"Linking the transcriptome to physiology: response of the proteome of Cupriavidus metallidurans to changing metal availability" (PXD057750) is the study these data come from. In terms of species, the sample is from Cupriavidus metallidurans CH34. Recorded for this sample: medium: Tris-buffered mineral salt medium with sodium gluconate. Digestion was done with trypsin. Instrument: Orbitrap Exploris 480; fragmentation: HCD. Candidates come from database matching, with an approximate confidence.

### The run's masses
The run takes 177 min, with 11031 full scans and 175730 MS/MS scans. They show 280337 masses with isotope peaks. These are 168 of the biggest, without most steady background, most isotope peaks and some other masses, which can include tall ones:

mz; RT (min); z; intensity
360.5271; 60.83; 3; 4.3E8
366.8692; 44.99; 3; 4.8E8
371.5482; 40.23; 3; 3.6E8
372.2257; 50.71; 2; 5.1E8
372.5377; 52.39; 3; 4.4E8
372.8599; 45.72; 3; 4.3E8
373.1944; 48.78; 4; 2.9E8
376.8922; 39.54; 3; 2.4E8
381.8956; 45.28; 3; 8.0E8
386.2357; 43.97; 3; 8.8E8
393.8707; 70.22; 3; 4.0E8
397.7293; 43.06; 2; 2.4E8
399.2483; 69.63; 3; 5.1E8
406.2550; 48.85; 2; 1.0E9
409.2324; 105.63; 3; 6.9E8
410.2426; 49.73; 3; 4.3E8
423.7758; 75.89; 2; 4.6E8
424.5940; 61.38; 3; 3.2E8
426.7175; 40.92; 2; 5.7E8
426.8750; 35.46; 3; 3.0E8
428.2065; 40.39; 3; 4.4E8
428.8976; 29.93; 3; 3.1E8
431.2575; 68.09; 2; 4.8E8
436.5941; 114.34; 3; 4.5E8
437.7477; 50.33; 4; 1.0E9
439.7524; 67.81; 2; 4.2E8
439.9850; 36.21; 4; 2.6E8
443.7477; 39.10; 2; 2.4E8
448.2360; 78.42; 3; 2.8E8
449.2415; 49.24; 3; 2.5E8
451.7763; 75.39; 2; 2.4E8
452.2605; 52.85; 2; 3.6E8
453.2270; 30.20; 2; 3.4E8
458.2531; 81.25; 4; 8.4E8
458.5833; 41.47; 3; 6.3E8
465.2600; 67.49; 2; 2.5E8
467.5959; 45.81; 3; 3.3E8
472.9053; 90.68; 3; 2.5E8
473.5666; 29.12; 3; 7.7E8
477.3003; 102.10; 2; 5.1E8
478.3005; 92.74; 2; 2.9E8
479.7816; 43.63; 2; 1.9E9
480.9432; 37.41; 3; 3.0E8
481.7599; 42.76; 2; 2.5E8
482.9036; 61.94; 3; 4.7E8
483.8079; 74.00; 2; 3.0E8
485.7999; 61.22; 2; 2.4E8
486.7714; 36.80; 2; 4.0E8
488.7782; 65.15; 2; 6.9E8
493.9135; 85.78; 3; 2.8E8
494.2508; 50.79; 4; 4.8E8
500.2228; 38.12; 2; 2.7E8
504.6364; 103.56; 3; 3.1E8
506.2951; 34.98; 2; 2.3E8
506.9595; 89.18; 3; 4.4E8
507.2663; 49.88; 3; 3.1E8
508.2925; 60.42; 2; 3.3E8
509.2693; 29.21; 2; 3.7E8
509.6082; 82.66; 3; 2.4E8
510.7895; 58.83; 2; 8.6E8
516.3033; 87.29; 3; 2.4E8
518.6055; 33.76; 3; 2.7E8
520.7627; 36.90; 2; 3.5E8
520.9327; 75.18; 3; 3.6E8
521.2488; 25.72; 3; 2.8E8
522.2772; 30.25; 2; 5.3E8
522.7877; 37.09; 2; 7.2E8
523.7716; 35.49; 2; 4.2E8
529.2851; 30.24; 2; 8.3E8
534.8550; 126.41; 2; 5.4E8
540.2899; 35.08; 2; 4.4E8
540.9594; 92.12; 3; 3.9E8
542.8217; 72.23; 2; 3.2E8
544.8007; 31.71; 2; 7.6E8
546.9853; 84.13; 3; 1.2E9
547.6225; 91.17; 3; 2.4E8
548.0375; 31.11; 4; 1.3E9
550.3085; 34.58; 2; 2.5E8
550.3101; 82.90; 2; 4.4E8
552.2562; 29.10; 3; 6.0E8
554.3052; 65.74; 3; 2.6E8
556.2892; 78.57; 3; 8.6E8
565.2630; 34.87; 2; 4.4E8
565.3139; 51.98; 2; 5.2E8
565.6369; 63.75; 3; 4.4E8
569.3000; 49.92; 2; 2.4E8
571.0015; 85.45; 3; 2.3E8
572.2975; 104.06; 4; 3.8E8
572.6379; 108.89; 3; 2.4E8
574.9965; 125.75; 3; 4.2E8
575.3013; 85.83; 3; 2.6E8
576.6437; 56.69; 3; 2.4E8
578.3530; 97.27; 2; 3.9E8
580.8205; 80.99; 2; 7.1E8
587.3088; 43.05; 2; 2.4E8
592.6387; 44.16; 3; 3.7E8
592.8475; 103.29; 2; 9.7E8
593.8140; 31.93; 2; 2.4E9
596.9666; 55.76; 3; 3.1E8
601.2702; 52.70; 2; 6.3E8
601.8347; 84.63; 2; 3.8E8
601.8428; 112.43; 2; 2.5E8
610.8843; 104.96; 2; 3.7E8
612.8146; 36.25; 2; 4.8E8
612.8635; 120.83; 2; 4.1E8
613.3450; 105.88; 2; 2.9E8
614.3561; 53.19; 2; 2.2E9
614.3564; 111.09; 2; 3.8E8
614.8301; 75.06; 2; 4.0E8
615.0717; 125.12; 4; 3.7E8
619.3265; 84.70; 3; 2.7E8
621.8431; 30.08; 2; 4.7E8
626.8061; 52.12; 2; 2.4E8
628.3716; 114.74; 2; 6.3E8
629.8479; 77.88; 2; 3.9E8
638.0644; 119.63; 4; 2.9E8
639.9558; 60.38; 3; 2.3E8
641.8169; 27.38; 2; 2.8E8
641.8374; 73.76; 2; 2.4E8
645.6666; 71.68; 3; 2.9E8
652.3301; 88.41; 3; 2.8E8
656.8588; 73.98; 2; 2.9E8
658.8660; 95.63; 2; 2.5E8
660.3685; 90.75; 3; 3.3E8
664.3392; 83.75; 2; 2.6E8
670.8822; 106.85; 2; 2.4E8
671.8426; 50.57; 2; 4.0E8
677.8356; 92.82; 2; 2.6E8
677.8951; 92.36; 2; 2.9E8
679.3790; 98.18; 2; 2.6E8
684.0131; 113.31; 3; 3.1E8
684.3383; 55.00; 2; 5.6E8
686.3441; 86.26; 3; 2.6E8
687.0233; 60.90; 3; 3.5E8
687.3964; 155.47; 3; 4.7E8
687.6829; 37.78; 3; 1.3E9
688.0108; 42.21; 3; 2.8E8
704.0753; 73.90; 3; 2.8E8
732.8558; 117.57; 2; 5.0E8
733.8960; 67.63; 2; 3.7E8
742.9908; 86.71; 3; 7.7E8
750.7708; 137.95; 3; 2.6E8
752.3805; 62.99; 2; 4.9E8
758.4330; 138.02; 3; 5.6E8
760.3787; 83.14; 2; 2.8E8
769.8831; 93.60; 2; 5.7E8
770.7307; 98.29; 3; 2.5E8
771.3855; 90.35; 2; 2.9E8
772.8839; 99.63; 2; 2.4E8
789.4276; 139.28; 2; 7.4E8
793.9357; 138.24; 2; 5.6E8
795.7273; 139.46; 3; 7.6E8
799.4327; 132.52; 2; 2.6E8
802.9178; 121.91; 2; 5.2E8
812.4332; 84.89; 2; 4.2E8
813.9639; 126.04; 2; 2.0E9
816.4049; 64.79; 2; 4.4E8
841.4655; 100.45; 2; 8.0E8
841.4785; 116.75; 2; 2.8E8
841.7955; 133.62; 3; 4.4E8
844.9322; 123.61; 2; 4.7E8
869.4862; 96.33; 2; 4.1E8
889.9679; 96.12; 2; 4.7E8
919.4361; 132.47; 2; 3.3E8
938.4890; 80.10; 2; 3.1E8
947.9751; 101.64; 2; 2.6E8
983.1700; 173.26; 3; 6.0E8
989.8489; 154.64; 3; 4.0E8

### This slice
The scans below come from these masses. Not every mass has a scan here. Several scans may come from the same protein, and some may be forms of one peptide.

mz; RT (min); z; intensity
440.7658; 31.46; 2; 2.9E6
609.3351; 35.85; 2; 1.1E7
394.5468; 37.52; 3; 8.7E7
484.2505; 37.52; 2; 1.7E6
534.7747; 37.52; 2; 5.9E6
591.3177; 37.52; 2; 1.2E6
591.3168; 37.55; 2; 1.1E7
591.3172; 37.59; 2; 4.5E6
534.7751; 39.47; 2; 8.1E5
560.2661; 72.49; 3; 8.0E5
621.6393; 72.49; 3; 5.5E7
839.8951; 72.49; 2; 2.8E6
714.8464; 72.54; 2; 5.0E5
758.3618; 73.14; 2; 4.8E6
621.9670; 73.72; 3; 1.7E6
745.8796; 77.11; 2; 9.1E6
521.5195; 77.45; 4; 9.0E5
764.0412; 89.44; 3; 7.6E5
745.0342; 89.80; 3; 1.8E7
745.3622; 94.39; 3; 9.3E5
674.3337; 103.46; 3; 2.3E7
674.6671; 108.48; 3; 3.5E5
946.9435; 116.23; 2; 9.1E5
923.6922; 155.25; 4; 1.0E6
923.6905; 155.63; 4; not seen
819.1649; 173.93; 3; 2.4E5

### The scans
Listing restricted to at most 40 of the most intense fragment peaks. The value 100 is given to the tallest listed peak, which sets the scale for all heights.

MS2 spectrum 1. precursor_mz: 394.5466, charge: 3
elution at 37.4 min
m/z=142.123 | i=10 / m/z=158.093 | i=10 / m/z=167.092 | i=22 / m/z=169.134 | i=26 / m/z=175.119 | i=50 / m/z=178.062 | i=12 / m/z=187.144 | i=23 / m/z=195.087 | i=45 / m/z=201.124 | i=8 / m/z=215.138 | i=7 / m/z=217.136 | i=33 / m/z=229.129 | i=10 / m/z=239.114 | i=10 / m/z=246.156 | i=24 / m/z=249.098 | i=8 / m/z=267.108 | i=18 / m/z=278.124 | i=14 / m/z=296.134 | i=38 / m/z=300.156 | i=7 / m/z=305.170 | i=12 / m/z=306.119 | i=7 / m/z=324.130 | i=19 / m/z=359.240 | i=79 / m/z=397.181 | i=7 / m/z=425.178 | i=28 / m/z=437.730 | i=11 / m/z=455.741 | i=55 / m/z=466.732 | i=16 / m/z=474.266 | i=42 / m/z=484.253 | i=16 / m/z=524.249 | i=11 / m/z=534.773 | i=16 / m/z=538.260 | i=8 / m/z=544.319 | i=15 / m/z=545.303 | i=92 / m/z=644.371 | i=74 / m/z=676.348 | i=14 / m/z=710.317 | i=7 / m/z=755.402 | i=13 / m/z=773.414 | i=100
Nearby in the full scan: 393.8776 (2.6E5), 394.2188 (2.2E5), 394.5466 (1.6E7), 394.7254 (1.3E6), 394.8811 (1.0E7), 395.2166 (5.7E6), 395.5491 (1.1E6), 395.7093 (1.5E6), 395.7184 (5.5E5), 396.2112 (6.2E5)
Annotated peaks: 175.12 y1+ +R, 246.16 y2+ +A, 359.24 y3+ +L, 474.27 y4+ +D, 545.30 y5+ +A, 644.37 y6+ +V, 773.41 y7+ +E, 455.74 y8++ +H, 484.25 y9++ +G, 534.77 y10++ +T, 215.14 b2+ +LT, 538.26 b5+ +GHE, 158.09 y1-NH3+, 229.13 y2-NH3+, 755.40 y7-H2O+, 187.14 a2+, 167.09 int GH-CO, 195.09 int GH, 239.11 int HE-CO, 249.10 int HE-H2O, 267.11 int HE, 278.12 int TGH-H2O, 296.13 int TGH, 300.16 int EVA, 306.12 int GHE-H2O, 324.13 int GHE, 425.18 int TGHE
Plausible peptides: {"LTGHEVADLAR": 0.99}

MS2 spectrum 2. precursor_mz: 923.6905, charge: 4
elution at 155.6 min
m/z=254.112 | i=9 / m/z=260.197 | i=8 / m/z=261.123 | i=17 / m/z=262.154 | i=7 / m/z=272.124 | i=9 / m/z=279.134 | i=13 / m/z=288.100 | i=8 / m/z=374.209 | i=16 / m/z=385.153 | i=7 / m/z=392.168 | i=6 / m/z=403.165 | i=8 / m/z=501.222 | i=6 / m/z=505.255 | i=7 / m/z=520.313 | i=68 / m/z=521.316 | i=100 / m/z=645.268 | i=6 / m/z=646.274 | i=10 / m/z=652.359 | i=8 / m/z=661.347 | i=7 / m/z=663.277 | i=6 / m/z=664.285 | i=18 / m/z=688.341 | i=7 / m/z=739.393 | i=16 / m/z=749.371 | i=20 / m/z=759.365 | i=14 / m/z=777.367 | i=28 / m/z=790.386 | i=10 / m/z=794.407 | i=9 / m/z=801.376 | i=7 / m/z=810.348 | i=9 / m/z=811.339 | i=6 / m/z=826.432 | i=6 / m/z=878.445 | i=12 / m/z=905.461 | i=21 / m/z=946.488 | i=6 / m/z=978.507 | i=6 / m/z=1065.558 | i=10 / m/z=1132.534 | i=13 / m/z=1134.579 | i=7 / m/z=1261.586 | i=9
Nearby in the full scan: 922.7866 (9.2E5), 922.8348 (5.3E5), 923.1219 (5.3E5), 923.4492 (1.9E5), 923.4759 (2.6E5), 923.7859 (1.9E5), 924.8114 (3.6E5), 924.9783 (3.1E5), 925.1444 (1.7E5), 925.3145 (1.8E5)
Annotated peaks: 392.17 y3+ +C[+57.0215]GR, 505.26 y4+ +I, 661.35 y6+ +GV, 790.39 y7+ +E, 946.49 y9+ +GV, 1132.53 y11+ +GE, 1261.59 y12+ +E, 288.10 b3-H2O+
Plausible peptides: {"SMSIPVIASGGLSNMADIDQLC[+57.0215]AVEGEGVEGVIC[+57.0215]GR": 0.60}

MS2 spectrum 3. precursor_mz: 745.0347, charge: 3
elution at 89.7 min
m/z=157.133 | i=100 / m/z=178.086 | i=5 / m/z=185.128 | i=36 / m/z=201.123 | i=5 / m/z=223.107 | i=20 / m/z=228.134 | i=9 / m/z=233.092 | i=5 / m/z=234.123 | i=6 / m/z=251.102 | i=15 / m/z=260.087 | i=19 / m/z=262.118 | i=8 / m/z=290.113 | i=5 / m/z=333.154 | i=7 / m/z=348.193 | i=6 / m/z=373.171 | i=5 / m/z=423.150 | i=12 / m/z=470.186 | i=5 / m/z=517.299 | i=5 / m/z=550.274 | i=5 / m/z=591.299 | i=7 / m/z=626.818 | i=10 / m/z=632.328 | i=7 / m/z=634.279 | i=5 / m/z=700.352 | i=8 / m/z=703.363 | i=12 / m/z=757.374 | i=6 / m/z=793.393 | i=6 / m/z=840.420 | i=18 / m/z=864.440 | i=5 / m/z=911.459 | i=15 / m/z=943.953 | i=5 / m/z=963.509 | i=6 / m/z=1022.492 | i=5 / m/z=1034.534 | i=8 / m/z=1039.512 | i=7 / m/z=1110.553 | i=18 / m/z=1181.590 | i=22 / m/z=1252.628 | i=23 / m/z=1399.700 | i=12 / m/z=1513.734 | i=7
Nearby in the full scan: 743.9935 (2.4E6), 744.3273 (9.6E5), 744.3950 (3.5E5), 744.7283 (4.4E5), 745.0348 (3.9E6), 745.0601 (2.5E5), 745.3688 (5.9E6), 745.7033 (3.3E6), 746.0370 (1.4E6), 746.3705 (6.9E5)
Annotated peaks: 517.30 y5+, 632.33 y6+ +D, 703.36 y7+ +A, 840.42 y8+ +H, 911.46 y9+ +A, 1039.51 y10+ +Q, 1110.55 y11+ +A, 1181.59 y12+ +A, 591.30 y12++, 1252.63 y13+ +A, 626.82 y13++, 1399.70 y14+ +F, 700.35 y14++, 1513.73 y15+ +N, 757.37 y15++, 185.13 b2+ +AI, 348.19 b3+ +Y, 1022.49 y10-NH3+, 157.13 a2+, 223.11 int YS-CO, 228.13 int LN, 233.09 int YS-H2O, 234.12 int NF-CO, 251.10 int YS, 260.09 int SGD, 262.12 int NF, 333.15 int NFA, 373.17 int SGDL, 423.15 int YSGD
Plausible peptides: {"AIYSGDLNFAAAQAHADKLGAE": 0.99}

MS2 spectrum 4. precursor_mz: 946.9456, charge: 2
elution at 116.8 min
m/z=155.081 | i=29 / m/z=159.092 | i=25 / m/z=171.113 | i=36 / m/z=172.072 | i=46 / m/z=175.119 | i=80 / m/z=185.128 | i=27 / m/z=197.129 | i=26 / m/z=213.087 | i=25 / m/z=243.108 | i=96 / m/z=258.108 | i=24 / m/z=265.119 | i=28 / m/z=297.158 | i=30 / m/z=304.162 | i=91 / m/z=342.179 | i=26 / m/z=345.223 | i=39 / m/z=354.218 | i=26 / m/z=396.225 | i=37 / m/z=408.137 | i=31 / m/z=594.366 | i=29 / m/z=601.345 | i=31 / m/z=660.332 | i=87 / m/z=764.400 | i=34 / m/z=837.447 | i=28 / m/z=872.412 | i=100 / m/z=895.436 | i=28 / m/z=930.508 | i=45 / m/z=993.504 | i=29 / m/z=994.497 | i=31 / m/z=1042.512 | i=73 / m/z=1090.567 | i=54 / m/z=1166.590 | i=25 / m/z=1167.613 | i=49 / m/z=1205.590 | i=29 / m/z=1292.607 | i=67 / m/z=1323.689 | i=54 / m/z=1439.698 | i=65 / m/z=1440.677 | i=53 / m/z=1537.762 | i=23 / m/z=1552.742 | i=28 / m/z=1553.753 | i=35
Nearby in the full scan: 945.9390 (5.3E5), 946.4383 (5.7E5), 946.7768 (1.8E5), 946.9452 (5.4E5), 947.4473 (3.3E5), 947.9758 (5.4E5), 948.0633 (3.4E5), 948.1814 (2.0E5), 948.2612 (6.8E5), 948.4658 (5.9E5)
Annotated peaks: 175.12 y1+ +R, 345.22 y3+ +IG, 837.45 y7+, 1166.59 y10+ +ESI, 408.14 b3+ +YED, 265.12 a2+
Plausible peptides: {"YEDYGVESIIYTDIGR": 0.90}

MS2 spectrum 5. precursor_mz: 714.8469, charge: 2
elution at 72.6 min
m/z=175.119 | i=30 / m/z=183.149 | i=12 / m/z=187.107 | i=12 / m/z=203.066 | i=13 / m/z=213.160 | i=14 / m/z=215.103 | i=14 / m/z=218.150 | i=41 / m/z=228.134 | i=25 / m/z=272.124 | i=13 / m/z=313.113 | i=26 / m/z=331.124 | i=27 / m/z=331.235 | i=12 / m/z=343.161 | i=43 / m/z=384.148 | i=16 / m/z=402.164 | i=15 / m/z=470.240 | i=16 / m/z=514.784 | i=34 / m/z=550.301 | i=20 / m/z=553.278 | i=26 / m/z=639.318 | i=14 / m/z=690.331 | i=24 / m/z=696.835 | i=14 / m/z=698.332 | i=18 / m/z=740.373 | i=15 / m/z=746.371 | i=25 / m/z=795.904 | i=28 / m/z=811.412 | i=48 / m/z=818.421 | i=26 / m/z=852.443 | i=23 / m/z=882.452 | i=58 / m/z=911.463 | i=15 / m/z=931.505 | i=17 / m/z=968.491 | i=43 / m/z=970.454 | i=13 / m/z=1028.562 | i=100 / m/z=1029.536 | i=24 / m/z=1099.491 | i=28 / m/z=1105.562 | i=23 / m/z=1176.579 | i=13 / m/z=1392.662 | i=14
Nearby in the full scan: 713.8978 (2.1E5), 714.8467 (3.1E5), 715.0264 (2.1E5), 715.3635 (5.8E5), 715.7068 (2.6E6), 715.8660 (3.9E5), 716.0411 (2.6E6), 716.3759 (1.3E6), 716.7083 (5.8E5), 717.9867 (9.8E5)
Annotated peaks: 470.24 y4+, 740.37 y7+ +AQA, 811.41 y8+ +A, 882.45 y9+ +A
Plausible peptides: {"GDLNFAAAQAHADK": 0.70}

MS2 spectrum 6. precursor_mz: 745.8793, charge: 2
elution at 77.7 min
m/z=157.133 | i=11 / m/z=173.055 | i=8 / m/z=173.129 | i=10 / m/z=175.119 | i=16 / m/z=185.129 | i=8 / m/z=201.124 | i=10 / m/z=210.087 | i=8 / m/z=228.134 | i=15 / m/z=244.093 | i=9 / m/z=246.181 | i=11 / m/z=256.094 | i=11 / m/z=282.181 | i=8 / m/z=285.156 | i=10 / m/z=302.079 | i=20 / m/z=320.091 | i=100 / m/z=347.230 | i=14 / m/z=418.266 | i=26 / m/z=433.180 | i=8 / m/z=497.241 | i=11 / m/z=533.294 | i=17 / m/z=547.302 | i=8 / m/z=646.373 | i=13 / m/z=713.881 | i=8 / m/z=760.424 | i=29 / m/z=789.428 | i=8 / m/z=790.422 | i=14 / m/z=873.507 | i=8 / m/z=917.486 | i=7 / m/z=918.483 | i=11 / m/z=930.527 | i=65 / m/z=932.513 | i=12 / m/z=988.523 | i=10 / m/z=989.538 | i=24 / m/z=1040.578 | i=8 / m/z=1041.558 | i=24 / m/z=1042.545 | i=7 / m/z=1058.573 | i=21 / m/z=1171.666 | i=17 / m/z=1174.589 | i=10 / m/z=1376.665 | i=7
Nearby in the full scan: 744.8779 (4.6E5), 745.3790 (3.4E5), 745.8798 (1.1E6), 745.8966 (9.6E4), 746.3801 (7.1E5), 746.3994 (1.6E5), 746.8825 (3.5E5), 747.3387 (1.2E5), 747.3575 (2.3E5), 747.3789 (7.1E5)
Annotated peaks: 246.18 y2+ +VK, 347.23 y3+ +T, 418.27 y4+ +A, 533.29 y5+ +D, 646.37 y6+ +I, 760.42 y7+ +N, 873.51 y8+ +I, 930.53 y9+ +G, 1058.57 y10+ +Q, 1171.67 y11+ +L, 173.06 b2+ +DG, 320.09 b3+ +M[+15.9949], 433.18 b4+ +L, 1040.58 y10-H2O+, 1041.56 y10-NH3+, 256.09 b3-CH4SO+, 302.08 b3-H2O+, 713.88 prec-CH4SO++, 173.13 int TV-CO, 201.12 int TV, 228.13 int IN, 285.16 int GIN
Plausible peptides: {"DGM[+15.9949]LQGINIDATVK": 0.99}

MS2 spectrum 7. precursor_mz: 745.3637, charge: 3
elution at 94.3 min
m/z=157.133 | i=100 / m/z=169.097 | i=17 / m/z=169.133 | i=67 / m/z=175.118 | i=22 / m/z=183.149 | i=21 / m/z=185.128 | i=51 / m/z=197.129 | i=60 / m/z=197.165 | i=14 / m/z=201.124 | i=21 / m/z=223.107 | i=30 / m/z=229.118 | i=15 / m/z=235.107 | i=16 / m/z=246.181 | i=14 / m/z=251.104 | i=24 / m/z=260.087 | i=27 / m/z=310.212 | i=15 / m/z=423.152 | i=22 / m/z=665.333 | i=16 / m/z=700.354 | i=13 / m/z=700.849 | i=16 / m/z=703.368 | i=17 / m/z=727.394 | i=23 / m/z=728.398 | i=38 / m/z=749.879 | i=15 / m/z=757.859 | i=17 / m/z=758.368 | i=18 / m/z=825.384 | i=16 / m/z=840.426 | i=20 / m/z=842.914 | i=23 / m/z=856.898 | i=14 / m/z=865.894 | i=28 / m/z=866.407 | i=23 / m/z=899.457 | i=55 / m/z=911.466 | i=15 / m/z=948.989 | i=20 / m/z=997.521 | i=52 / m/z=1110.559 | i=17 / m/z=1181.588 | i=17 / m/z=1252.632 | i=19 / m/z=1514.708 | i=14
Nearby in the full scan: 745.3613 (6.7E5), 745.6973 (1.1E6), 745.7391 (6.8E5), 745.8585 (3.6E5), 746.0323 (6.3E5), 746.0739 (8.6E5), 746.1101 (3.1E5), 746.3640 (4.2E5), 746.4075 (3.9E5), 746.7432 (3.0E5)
Against scan 3, this peptide measures about 0.99 Da heavier. The peaks in common include that scan's b2+, y7+, y8+, y9+, y11+, y12+, y13+ and y14++. Shifted by that mass, divided by the ion's charge: scan 3's y15+ to 1514.71, y15++ to 757.86.
Annotated peaks: 703.37 y7+, 840.43 y8+ +H, 911.47 y9+ +A, 1110.56 y11+ +AQ, 1181.59 y12+ +A, 1252.63 y13+ +A, 700.35 y14++ +F, 1514.71 y15+ +N[+0.9840], 757.86 y15++, 185.13 b2+ +AI, 157.13 a2+, 260.09 int SGD, 423.15 int YSGD
Plausible peptides: {"AIYSGDLN[+0.9840]FAAAQAHADKLGAE": 0.90}

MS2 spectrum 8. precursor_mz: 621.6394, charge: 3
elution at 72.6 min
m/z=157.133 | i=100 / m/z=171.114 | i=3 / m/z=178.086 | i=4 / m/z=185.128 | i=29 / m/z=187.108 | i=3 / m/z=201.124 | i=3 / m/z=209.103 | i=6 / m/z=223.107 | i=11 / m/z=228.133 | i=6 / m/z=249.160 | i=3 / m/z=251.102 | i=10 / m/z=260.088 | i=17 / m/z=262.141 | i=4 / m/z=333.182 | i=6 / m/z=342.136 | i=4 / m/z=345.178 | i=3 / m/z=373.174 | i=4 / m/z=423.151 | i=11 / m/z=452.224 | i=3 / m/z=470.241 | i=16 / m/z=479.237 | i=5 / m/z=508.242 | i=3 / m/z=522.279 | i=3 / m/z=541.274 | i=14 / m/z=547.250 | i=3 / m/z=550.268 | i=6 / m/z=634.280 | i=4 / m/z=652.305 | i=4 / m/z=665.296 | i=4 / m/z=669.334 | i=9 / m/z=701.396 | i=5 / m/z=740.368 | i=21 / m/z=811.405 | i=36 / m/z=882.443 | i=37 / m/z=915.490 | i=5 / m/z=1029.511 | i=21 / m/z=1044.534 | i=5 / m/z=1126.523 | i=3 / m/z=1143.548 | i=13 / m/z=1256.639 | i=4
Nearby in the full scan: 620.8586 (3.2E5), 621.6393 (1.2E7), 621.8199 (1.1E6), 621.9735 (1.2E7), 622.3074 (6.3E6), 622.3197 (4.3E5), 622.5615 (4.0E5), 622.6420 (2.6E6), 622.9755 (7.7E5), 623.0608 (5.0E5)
Relative to scan 3, this peptide measures about 370.19 Da lighter. The peaks in common include scan 3's b2+. Shifted by that mass: that scan's y6+ to 262.14 (y2+ here), y7+ to 333.18 (y3+ here), y8+ to 470.24 (y4+ here), y9+ to 541.27 (y5+ here), y10+ to 669.33 (y6+ here).
Annotated peaks: 262.14 y2+ +DK, 333.18 y3+ +A, 470.24 y4+ +H, 541.27 y5+ +A, 669.33 y6+ +Q, 740.37 y7+ +A, 811.41 y8+ +A, 882.44 y9+ +A, 1029.51 y10+ +F, 1143.55 y11+ +N, 1256.64 y12+ +L, 185.13 b2+ +AI, 452.22 y4-H2O+, 652.31 y6-NH3+, 1126.52 y11-NH3+, 157.13 a2+, 209.10 int AH, 223.11 int YS-CO, 228.13 int LN, 251.10 int YS, 260.09 int SGD, 373.17 int SGDL, 423.15 int YSGD
Plausible peptides: {"AIYSGDLNFAAAQAHADK": 0.99}

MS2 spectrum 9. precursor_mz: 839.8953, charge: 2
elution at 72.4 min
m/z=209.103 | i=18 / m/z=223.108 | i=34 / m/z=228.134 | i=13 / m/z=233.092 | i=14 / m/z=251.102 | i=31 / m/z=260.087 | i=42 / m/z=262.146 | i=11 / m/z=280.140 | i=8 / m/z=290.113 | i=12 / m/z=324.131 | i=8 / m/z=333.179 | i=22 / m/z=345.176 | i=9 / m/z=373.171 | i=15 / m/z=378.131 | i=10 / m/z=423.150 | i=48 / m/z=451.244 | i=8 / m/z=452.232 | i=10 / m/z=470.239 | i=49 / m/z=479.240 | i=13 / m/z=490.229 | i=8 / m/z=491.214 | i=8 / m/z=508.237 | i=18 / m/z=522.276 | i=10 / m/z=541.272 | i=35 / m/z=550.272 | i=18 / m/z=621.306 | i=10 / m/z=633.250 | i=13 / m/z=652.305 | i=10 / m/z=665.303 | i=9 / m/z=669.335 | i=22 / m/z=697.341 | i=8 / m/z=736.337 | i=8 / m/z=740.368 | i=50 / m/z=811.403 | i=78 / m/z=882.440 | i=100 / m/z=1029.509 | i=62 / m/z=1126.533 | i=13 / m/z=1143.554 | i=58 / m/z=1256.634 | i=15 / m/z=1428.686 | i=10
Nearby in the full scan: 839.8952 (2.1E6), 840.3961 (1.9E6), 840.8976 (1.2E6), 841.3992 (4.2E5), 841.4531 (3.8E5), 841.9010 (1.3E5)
Relative to scan 8, the neutral mass is about 184.12 Da lighter. The two peak together, so the shorter may have broken off the longer in the ion source. The peaks in common include that scan's y5+, y6+, y7+, y8+, y9+, y10+, y11+ and y12+.
Annotated peaks: 333.18 y3+ +ADK, 470.24 y4+ +H, 541.27 y5+ +A, 669.34 y6+ +Q, 740.37 y7+ +A, 811.40 y8+ +A, 882.44 y9+ +A, 1029.51 y10+ +F, 1143.55 y11+ +N, 1256.63 y12+ +L, 1428.69 y14+ +GD, 251.10 b2+ +YS, 423.15 b4+ +GD, 652.31 y6-NH3+, 1126.53 y11-NH3+, 233.09 b2-H2O+, 290.11 b3-H2O+, 633.25 b6-NH3+, 223.11 a2+, 209.10 int AH, 228.13 int LN, 260.09 int SGD, 280.14 int AHA, 324.13 int HAD, 373.17 int SGDL, 490.23 int DLNF
Plausible peptides: {"YSGDLNFAAAQAHADK": 0.99}

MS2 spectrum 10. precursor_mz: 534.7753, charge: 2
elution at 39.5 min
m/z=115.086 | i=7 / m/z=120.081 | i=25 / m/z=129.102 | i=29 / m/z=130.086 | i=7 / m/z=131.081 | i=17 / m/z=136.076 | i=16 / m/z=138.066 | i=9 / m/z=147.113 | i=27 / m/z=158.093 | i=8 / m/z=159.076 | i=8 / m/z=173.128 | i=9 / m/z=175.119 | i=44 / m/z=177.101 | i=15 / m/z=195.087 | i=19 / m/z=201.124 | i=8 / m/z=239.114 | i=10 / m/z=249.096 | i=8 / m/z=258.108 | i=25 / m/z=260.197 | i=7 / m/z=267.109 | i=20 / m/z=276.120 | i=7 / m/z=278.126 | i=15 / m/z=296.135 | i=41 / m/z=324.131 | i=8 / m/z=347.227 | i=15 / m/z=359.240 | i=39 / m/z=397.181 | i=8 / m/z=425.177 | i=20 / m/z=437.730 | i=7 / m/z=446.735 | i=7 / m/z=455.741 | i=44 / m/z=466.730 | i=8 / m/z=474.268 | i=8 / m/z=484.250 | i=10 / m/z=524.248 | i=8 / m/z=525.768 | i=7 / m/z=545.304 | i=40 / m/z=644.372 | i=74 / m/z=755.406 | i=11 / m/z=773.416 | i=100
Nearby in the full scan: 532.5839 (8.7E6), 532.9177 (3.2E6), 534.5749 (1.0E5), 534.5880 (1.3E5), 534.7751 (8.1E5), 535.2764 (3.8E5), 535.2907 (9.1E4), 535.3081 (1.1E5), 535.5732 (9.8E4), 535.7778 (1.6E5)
Compared with scan 1, the neutral mass is about 113.08 Da lighter. The peaks in common include that scan's y1+, y3+, y4+, y5+, y6+, y7+, y8++ and y9++. Moved by the same mass: scan 1's b5+ to 425.18 (b4+ here).
Annotated peaks: 175.12 y1+ +R, 359.24 y3+ +LA, 474.27 y4+ +D, 545.30 y5+ +A, 644.37 y6+ +V, 773.42 y7+ +E, 455.74 y8++ +H, 484.25 y9++ +G, 159.08 b2+ +TG, 296.14 b3+ +H, 425.18 b4+ +E, 524.25 b5+ +V, 158.09 y1-NH3+, 755.41 y7-H2O+, 446.74 y8-H2O++, 278.13 b3-H2O+, 131.08 a2+, 397.18 a4+, 525.77 prec-H2O++, 195.09 int GH, 239.11 int HE-CO, 249.10 int HE-H2O, 267.11 int HE, 324.13 int GHE
Plausible peptides: {"TGHEVADLAR": 0.99}

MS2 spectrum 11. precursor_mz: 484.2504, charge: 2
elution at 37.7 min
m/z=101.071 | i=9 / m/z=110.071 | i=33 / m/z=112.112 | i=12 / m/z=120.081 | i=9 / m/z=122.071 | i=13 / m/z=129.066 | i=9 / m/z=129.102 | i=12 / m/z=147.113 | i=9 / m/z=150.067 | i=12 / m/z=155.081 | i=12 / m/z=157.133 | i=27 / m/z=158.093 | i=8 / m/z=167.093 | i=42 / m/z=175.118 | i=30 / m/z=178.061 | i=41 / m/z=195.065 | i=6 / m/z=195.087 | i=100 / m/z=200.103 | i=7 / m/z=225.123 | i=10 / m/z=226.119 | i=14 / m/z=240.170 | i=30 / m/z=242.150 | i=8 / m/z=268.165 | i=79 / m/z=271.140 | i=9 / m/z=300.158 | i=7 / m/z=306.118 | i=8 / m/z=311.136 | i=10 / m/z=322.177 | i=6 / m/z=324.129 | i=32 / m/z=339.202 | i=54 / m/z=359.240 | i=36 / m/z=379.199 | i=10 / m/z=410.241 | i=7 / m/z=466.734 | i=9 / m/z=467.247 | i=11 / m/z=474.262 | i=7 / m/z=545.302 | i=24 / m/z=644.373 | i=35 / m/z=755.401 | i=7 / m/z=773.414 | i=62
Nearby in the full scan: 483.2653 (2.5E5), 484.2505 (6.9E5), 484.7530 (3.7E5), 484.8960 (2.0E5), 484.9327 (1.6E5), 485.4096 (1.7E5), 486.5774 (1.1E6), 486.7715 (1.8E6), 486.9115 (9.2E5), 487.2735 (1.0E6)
Against scan 10, this peptide measures about 101.05 Da lighter. The peaks in common include that scan's y1+, y3+, y4+, y5+, y6+ and y7+. Moved by the same mass: that scan's b3+ to 195.09 (b2+ here), b4+ to 324.13 (b3+ here).
Annotated peaks: 175.12 y1+ +R, 359.24 y3+ +LA, 474.26 y4+ +D, 545.30 y5+ +A, 644.37 y6+ +V, 773.41 y7+ +E, 195.09 b2+ +GH, 324.13 b3+ +E, 158.09 y1-NH3+, 755.40 y7-H2O+, 306.12 b3-H2O+, 167.09 a2+, 110.07 imm. H
Plausible peptides: {"GHEVADLAR": 0.99}

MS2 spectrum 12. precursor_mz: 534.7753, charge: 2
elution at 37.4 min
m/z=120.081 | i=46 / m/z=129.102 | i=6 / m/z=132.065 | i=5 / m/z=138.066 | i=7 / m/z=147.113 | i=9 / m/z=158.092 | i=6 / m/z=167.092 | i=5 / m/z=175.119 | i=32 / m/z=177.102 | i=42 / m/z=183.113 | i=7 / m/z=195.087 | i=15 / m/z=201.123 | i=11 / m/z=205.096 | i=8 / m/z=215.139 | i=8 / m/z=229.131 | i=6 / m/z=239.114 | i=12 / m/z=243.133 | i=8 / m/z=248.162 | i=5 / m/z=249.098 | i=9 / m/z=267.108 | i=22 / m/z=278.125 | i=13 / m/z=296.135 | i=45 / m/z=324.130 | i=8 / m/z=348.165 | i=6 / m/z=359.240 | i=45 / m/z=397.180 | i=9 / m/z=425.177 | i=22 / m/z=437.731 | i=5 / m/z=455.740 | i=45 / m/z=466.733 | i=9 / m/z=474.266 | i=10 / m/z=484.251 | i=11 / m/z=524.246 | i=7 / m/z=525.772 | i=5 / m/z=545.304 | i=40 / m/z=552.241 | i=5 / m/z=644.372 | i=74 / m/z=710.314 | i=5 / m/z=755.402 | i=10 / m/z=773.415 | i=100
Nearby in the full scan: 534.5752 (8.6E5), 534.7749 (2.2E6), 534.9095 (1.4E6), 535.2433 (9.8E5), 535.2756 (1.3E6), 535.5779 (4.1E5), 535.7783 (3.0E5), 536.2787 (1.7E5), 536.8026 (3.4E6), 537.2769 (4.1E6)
Same precursor as scan 10, but 2 min earlier. Recurring here: that scan's y1+, y3+, y4+, y5+, y6+, y7+, y8++ and y9++.
Annotated peaks: 175.12 y1+ +R, 359.24 y3+ +LA, 474.27 y4+ +D, 545.30 y5+ +A, 644.37 y6+ +V, 773.42 y7+ +E, 455.74 y8++ +H, 484.25 y9++ +G, 296.14 b3+ +TGH, 425.18 b4+ +E, 524.25 b5+ +V, 710.31 b7+ +AD, 158.09 y1-NH3+, 229.13 y2-NH3+, 755.40 y7-H2O+, 278.13 b3-H2O+, 397.18 a4+, 525.77 prec-H2O++, 167.09 int GH-CO, 195.09 int GH, 239.11 int HE-CO, 249.10 int HE-H2O, 267.11 int HE, 324.13 int GHE
Plausible peptides: {"TGHEVADLAR": 0.99}

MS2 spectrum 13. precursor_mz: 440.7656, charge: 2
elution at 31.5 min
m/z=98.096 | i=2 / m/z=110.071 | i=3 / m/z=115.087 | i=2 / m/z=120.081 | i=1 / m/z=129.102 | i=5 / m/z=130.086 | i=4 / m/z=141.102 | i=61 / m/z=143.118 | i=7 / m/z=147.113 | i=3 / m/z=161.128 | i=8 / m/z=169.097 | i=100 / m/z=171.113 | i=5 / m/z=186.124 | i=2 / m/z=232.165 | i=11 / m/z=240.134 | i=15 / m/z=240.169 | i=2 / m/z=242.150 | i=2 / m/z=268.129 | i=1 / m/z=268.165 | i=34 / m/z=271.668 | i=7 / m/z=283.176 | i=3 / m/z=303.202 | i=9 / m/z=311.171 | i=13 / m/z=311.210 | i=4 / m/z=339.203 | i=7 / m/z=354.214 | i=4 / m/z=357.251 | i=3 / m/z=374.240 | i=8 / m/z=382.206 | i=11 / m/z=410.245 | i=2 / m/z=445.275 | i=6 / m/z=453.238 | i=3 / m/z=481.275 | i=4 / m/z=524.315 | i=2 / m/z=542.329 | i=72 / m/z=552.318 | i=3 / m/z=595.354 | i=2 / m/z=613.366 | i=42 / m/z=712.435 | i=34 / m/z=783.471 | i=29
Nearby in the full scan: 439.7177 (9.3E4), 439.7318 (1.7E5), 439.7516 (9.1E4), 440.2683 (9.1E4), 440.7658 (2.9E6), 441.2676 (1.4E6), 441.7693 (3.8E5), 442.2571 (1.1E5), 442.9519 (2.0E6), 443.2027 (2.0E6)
Annotated peaks: 147.11 y1+ +K, 445.28 y4+ +LQG, 542.33 y5+ +P, 271.67 y5++, 613.37 y6+ +A, 712.44 y7+ +V, 169.10 b2+ +AP, 268.17 b3+ +V, 339.20 b4+ +A, 129.10 y1-H2O+, 130.09 y1-NH3+, 186.12 y2-H2O+, 141.10 a2+, 240.17 a3+, 311.21 a4+, 143.12 int VA-CO, 171.11 int VA, 242.15 int LQ
Plausible peptides: {"APVAPLQGK": 0.70}

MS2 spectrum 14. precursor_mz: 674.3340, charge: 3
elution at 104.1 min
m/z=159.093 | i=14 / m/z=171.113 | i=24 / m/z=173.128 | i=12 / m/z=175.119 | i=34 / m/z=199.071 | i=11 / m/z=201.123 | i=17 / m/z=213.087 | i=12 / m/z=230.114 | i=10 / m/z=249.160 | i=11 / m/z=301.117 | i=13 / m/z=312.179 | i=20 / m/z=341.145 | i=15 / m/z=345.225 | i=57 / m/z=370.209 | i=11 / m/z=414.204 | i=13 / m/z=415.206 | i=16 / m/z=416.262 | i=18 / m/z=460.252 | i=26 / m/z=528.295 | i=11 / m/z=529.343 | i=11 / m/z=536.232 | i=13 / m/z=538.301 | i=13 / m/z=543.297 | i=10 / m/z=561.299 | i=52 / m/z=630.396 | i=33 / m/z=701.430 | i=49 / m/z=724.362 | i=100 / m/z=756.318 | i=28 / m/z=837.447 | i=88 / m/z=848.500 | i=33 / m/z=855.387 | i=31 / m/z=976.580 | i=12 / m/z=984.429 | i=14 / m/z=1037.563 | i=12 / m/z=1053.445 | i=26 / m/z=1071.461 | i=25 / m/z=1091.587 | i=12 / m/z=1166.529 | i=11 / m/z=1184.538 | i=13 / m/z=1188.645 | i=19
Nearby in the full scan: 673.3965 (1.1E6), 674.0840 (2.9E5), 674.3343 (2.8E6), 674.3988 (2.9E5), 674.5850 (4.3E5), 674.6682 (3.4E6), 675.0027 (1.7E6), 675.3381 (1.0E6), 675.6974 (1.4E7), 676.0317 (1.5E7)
Against scan 4, this peptide measures about 128.10 Da heavier. Recurring here: scan 4's y1+, y3+ and y7+. Moved by the same mass: that scan's b3+ to 536.23 (b4+ here).
Annotated peaks: 175.12 y1+ +R, 345.23 y3+ +IG, 460.25 y4+ +D, 561.30 y5+ +T, 724.36 y6+ +Y, 837.45 y7+ +I, 1037.56 y9+ +SI, 536.23 b4+, 756.32 b6+ +YG, 855.39 b7+ +V, 984.43 b8+ +E, 1071.46 b9+ +S, 1184.54 b10+ +I, 341.15 b5-H2O++, 1053.45 b9-H2O+, 1166.53 b10-H2O+, 171.11 int IG, 173.13 int SI-CO, 201.12 int SI
Plausible peptides: {"KYEDYGVESIIYTDIGR": 0.99}

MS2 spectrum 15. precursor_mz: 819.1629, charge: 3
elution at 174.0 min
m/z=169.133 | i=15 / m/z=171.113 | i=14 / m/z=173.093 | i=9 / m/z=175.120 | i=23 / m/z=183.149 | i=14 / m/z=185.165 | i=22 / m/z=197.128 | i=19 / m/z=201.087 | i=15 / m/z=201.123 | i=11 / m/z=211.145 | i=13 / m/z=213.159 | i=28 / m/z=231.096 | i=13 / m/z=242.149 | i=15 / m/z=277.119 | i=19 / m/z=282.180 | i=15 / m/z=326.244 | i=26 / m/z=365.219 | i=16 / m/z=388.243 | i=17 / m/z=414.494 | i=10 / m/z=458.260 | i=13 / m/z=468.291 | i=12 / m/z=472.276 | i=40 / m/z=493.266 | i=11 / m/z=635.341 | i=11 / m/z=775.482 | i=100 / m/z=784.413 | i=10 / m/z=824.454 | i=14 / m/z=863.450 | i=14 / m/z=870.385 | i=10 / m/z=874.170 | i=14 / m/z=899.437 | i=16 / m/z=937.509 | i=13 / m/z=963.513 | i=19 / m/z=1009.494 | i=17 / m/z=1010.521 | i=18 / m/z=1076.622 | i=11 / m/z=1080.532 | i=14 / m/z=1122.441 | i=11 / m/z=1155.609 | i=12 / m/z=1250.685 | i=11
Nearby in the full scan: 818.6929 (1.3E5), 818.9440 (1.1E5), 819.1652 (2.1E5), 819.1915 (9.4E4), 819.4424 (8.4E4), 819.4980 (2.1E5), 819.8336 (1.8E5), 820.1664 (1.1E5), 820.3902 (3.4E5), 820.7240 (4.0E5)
Annotated peaks: 175.12 y1+ +R, 468.29 y4+ +PPV, 775.48 y7+ +PPL, 388.24 y7++, 1076.62 y10+ +AMV, 213.16 b2+ +LV, 326.24 b3+ +L, 185.17 a2+, 242.15 int VAA
Plausible peptides: {"LVLIVAASDVLLTAAMVPPLPPVR": 0.90}

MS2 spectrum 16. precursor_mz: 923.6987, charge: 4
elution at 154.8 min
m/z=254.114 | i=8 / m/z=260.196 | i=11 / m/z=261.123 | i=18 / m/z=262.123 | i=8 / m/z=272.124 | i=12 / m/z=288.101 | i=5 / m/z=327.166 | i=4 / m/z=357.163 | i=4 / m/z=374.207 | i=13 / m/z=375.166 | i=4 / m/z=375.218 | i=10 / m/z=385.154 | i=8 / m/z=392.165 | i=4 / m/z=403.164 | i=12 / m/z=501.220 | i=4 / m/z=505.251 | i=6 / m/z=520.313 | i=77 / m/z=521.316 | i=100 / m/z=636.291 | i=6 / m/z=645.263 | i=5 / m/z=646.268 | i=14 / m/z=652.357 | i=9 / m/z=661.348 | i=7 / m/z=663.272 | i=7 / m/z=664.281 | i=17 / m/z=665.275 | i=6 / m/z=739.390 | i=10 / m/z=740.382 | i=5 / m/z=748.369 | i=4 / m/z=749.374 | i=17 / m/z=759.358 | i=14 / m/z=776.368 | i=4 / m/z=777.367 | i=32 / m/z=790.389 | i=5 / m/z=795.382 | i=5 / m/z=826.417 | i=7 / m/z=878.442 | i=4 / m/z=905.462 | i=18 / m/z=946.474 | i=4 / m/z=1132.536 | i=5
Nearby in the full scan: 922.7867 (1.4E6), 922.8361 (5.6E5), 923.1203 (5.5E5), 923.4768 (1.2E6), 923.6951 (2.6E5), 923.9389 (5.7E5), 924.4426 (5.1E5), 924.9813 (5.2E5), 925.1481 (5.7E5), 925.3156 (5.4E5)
Annotated peaks: 392.17 y3+ +C[+57.0215]GR, 505.25 y4+ +I, 661.35 y6+ +GV, 790.39 y7+ +E, 946.47 y9+ +GV, 1132.54 y11+ +GE, 288.10 b3-H2O+
Plausible peptides: {"SMSIPVIASGGLSNMADIDQLC[+57.0215]AVEGEGVEGVIC[+57.0215]GR": 0.60}

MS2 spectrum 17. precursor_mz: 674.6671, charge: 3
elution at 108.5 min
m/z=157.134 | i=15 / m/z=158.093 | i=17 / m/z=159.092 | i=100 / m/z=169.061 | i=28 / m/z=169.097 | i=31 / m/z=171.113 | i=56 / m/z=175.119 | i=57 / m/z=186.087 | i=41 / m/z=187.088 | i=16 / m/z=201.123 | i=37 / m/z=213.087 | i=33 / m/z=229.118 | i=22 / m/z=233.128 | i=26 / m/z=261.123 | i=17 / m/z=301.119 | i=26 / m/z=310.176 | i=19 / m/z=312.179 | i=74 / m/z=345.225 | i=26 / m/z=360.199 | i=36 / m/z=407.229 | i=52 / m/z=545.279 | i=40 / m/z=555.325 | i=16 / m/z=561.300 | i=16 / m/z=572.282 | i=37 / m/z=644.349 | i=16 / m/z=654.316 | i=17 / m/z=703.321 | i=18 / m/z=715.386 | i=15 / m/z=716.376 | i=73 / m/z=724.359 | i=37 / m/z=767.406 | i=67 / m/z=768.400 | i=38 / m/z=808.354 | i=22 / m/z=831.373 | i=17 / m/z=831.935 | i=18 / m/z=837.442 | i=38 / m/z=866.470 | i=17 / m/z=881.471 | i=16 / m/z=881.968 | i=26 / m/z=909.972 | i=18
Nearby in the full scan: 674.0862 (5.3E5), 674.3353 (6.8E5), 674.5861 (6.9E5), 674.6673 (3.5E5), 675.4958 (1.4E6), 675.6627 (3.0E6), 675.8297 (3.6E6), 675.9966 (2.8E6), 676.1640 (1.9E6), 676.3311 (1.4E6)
Annotated peaks: 175.12 y1+ +R, 345.23 y3+ +IG, 561.30 y5+ +TD, 724.36 y6+ +Y, 837.44 y7+ +I, 158.09 y1-NH3+
Plausible peptides: {"KYEDYGVESIIYTDIGR at M+1": 0.90}

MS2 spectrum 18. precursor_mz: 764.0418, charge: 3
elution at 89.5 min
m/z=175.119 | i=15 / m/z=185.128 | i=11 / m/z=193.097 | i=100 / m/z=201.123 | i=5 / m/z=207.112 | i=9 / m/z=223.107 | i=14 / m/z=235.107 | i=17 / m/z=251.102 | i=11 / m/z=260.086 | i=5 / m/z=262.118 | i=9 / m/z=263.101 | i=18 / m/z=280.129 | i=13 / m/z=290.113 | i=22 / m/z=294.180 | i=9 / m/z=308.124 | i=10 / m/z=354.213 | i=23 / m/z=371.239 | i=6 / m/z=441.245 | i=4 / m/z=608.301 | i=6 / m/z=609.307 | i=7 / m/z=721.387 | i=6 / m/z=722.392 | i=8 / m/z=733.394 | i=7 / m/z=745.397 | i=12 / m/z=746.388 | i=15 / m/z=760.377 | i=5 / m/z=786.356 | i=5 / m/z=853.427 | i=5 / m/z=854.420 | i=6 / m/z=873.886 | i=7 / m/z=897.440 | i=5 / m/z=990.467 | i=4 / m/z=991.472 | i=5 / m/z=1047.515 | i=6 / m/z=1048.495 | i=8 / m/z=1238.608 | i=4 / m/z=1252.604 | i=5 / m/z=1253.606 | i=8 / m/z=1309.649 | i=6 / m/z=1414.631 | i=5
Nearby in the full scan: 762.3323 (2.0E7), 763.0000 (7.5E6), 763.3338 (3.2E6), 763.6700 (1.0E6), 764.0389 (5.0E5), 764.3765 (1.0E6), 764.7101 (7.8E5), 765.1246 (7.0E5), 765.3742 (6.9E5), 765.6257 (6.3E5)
Annotated peaks: 760.38 y7+, 897.44 y8+ +H, 1238.61 y12+, 1309.65 y13+ +A, 185.13 b2+ +AI
Plausible peptides: {"AIYSGDLNFAAAQAHADK[+57.0215]LGAE": 0.35}

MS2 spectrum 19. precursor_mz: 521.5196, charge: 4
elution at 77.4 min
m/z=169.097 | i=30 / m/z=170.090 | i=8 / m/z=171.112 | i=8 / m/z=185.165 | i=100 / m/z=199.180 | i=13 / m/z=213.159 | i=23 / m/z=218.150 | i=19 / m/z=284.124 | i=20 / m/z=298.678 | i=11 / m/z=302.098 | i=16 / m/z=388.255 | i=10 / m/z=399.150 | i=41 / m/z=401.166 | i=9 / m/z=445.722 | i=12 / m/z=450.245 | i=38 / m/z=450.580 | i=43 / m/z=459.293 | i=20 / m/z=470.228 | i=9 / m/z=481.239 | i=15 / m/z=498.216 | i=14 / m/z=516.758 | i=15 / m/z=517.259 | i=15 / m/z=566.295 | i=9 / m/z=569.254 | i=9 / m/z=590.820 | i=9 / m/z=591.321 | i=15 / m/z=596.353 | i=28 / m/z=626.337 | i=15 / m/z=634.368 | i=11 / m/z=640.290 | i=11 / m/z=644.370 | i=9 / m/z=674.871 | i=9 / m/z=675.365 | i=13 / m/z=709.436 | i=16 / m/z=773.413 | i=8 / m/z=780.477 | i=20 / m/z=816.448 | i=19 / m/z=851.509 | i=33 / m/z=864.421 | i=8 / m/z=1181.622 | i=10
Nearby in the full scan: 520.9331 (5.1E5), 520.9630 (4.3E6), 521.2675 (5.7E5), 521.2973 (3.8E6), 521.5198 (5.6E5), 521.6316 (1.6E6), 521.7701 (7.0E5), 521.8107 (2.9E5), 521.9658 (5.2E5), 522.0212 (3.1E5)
Annotated peaks: 644.37 y6+, 773.41 y7+ +E, 1181.62 y11+, 591.32 y11++, 566.30 y15+++, 171.11 b2+ +VA, 674.87 y12-H2O++, 675.37 y12-NH3++, 517.26 prec-NH3++++
Plausible peptides: {"VATDGWSK[+57.0215]LTGHEVADLAR": 0.35}

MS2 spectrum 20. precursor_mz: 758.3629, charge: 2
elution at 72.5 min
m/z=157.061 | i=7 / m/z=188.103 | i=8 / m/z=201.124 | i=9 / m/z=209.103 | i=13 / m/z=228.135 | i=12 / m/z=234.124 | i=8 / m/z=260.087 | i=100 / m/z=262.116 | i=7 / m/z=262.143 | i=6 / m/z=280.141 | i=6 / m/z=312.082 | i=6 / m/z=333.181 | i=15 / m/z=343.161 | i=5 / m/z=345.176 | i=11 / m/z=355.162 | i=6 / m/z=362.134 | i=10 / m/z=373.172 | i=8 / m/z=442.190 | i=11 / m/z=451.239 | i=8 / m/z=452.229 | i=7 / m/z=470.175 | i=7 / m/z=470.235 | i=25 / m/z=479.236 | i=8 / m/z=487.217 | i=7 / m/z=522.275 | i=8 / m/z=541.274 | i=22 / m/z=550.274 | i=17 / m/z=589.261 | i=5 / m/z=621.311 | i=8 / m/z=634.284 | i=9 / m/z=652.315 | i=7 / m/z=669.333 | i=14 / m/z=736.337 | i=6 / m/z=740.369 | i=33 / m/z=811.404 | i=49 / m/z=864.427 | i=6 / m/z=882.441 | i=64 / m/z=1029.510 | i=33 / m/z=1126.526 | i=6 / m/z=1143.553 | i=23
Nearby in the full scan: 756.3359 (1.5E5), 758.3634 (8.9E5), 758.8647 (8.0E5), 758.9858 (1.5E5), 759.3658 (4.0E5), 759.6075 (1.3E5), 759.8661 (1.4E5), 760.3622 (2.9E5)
Relative to scan 9, this peptide measures about 163.06 Da lighter. The peaks in common include that scan's y4+, y5+, y6+, y7+, y8+, y9+, y10+ and y11+. Moved by the same mass: that scan's b4+ to 260.09 (b3+ here).
Annotated peaks: 262.14 y2+ +DK, 333.18 y3+ +A, 470.24 y4+ +H, 541.27 y5+ +A, 669.33 y6+ +Q, 740.37 y7+ +A, 811.40 y8+ +A, 882.44 y9+ +A, 1029.51 y10+ +F, 1143.55 y11+ +N, 260.09 b3+ +SGD, 373.17 b4+ +L, 487.22 b5+ +N, 634.28 b6+ +F, 452.23 y4-H2O+, 864.43 y9-H2O+, 1126.53 y11-NH3+, 355.16 b4-H2O+, 345.18 a4+, 209.10 int AH, 228.14 int LN, 280.14 int AHA, 343.16 int DLN
Plausible peptides: {"SGDLNFAAAQAHADK": 0.99}

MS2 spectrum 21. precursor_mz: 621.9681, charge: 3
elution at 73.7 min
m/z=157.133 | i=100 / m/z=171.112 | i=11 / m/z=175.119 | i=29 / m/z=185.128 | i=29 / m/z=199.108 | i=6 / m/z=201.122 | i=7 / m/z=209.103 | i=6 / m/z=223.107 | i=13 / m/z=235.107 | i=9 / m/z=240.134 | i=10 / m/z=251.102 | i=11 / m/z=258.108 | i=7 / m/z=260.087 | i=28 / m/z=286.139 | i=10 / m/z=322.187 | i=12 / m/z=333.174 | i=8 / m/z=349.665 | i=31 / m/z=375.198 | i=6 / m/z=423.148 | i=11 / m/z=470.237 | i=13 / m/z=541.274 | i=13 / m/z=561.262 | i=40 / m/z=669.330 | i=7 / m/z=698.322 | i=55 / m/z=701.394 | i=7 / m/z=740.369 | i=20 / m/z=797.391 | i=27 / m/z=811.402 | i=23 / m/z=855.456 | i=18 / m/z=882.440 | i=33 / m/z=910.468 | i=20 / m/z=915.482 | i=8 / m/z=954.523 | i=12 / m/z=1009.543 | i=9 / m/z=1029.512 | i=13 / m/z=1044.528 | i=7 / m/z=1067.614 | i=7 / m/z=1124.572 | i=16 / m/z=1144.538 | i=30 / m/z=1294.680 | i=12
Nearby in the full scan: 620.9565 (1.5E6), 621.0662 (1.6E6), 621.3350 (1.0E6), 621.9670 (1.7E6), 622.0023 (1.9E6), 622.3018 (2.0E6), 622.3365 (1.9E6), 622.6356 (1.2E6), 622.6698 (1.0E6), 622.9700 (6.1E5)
Compared with scan 8, this peptide measures about 0.99 Da heavier. Shared peaks include scan 8's y3+, y4+, y5+, y6+, y7+, y8+, y9+ and y10+. Moved by the same mass: scan 8's y11+ to 1144.54.
Annotated peaks: 333.17 y3+ +ADK, 470.24 y4+ +H, 541.27 y5+ +A, 669.33 y6+ +Q, 740.37 y7+ +A, 811.40 y8+ +A, 882.44 y9+ +A, 1029.51 y10+ +F, 1144.54 y11+ +N[+0.9840], 185.13 b2+ +AI, 157.13 a2+, 260.09 int SGD, 286.14 int GDL, 423.15 int YSGD
Plausible peptides: {"AIYSGDLN[+0.9840]FAAAQAHADK": 0.98}

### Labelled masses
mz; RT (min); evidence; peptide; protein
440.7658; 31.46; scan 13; APVAPLQGK (uncertain); -
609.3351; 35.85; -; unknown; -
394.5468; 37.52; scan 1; LTGHEVADLAR; hisA
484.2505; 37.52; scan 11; GHEVADLAR; hisA
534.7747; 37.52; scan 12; TGHEVADLAR; hisA
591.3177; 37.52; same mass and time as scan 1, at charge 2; LTGHEVADLAR; hisA
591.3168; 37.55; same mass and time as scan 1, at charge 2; LTGHEVADLAR; hisA
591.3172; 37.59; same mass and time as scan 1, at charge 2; LTGHEVADLAR; hisA
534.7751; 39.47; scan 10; TGHEVADLAR; hisA
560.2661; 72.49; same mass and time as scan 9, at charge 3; YSGDLNFAAAQAHADK; hisA
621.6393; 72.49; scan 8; AIYSGDLNFAAAQAHADK; hisA
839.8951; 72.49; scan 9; YSGDLNFAAAQAHADK; hisA
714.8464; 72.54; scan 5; GDLNFAAAQAHADK (uncertain); hisA, if the peptide is right
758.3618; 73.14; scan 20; SGDLNFAAAQAHADK; hisA
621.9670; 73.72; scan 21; AIYSGDLN[+0.9840]FAAAQAHADK; hisA
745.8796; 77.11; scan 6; DGM[+15.9949]LQGINIDATVK; hisA
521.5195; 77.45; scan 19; VATDGWSK[+57.0215]LTGHEVADLAR (only a guess); hisA, if the peptide is right
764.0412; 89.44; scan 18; AIYSGDLNFAAAQAHADK[+57.0215]LGAE (only a guess); hisA, if the peptide is right
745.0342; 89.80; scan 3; AIYSGDLNFAAAQAHADKLGAE; hisA
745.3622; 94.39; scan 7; AIYSGDLN[+0.9840]FAAAQAHADKLGAE; hisA
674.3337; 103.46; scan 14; KYEDYGVESIIYTDIGR; hisA
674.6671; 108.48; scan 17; KYEDYGVESIIYTDIGR at M+1; hisA
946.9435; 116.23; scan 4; YEDYGVESIIYTDIGR; hisA
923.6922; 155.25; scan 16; SMSIPVIASGGLSNMADIDQLC[+57.0215]AVEGEGVEGVIC[+57.0215]GR (uncertain); hisA, if the peptide is right
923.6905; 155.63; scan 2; SMSIPVIASGGLSNMADIDQLC[+57.0215]AVEGEGVEGVIC[+57.0215]GR (uncertain); hisA, if the peptide is right
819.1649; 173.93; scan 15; LVLIVAASDVLLTAAMVPPLPPVR; gspL

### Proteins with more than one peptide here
- Scans 1, 3, 4, 6, 7, 8, 9, 10, 11, 12, 14, 17, 20 and 21: 10 peptides of 1-(5-phosphoribosyl)-5-[(5-phosphoribosylamino)methylideneamino] imidazole-4-carboxamide isomerase (hisA, Q1LIB1). These scans cover residues 145-186 and 226-247 of its 247 residues. Scans 2, 5, 16, 18 and 19 may belong here too.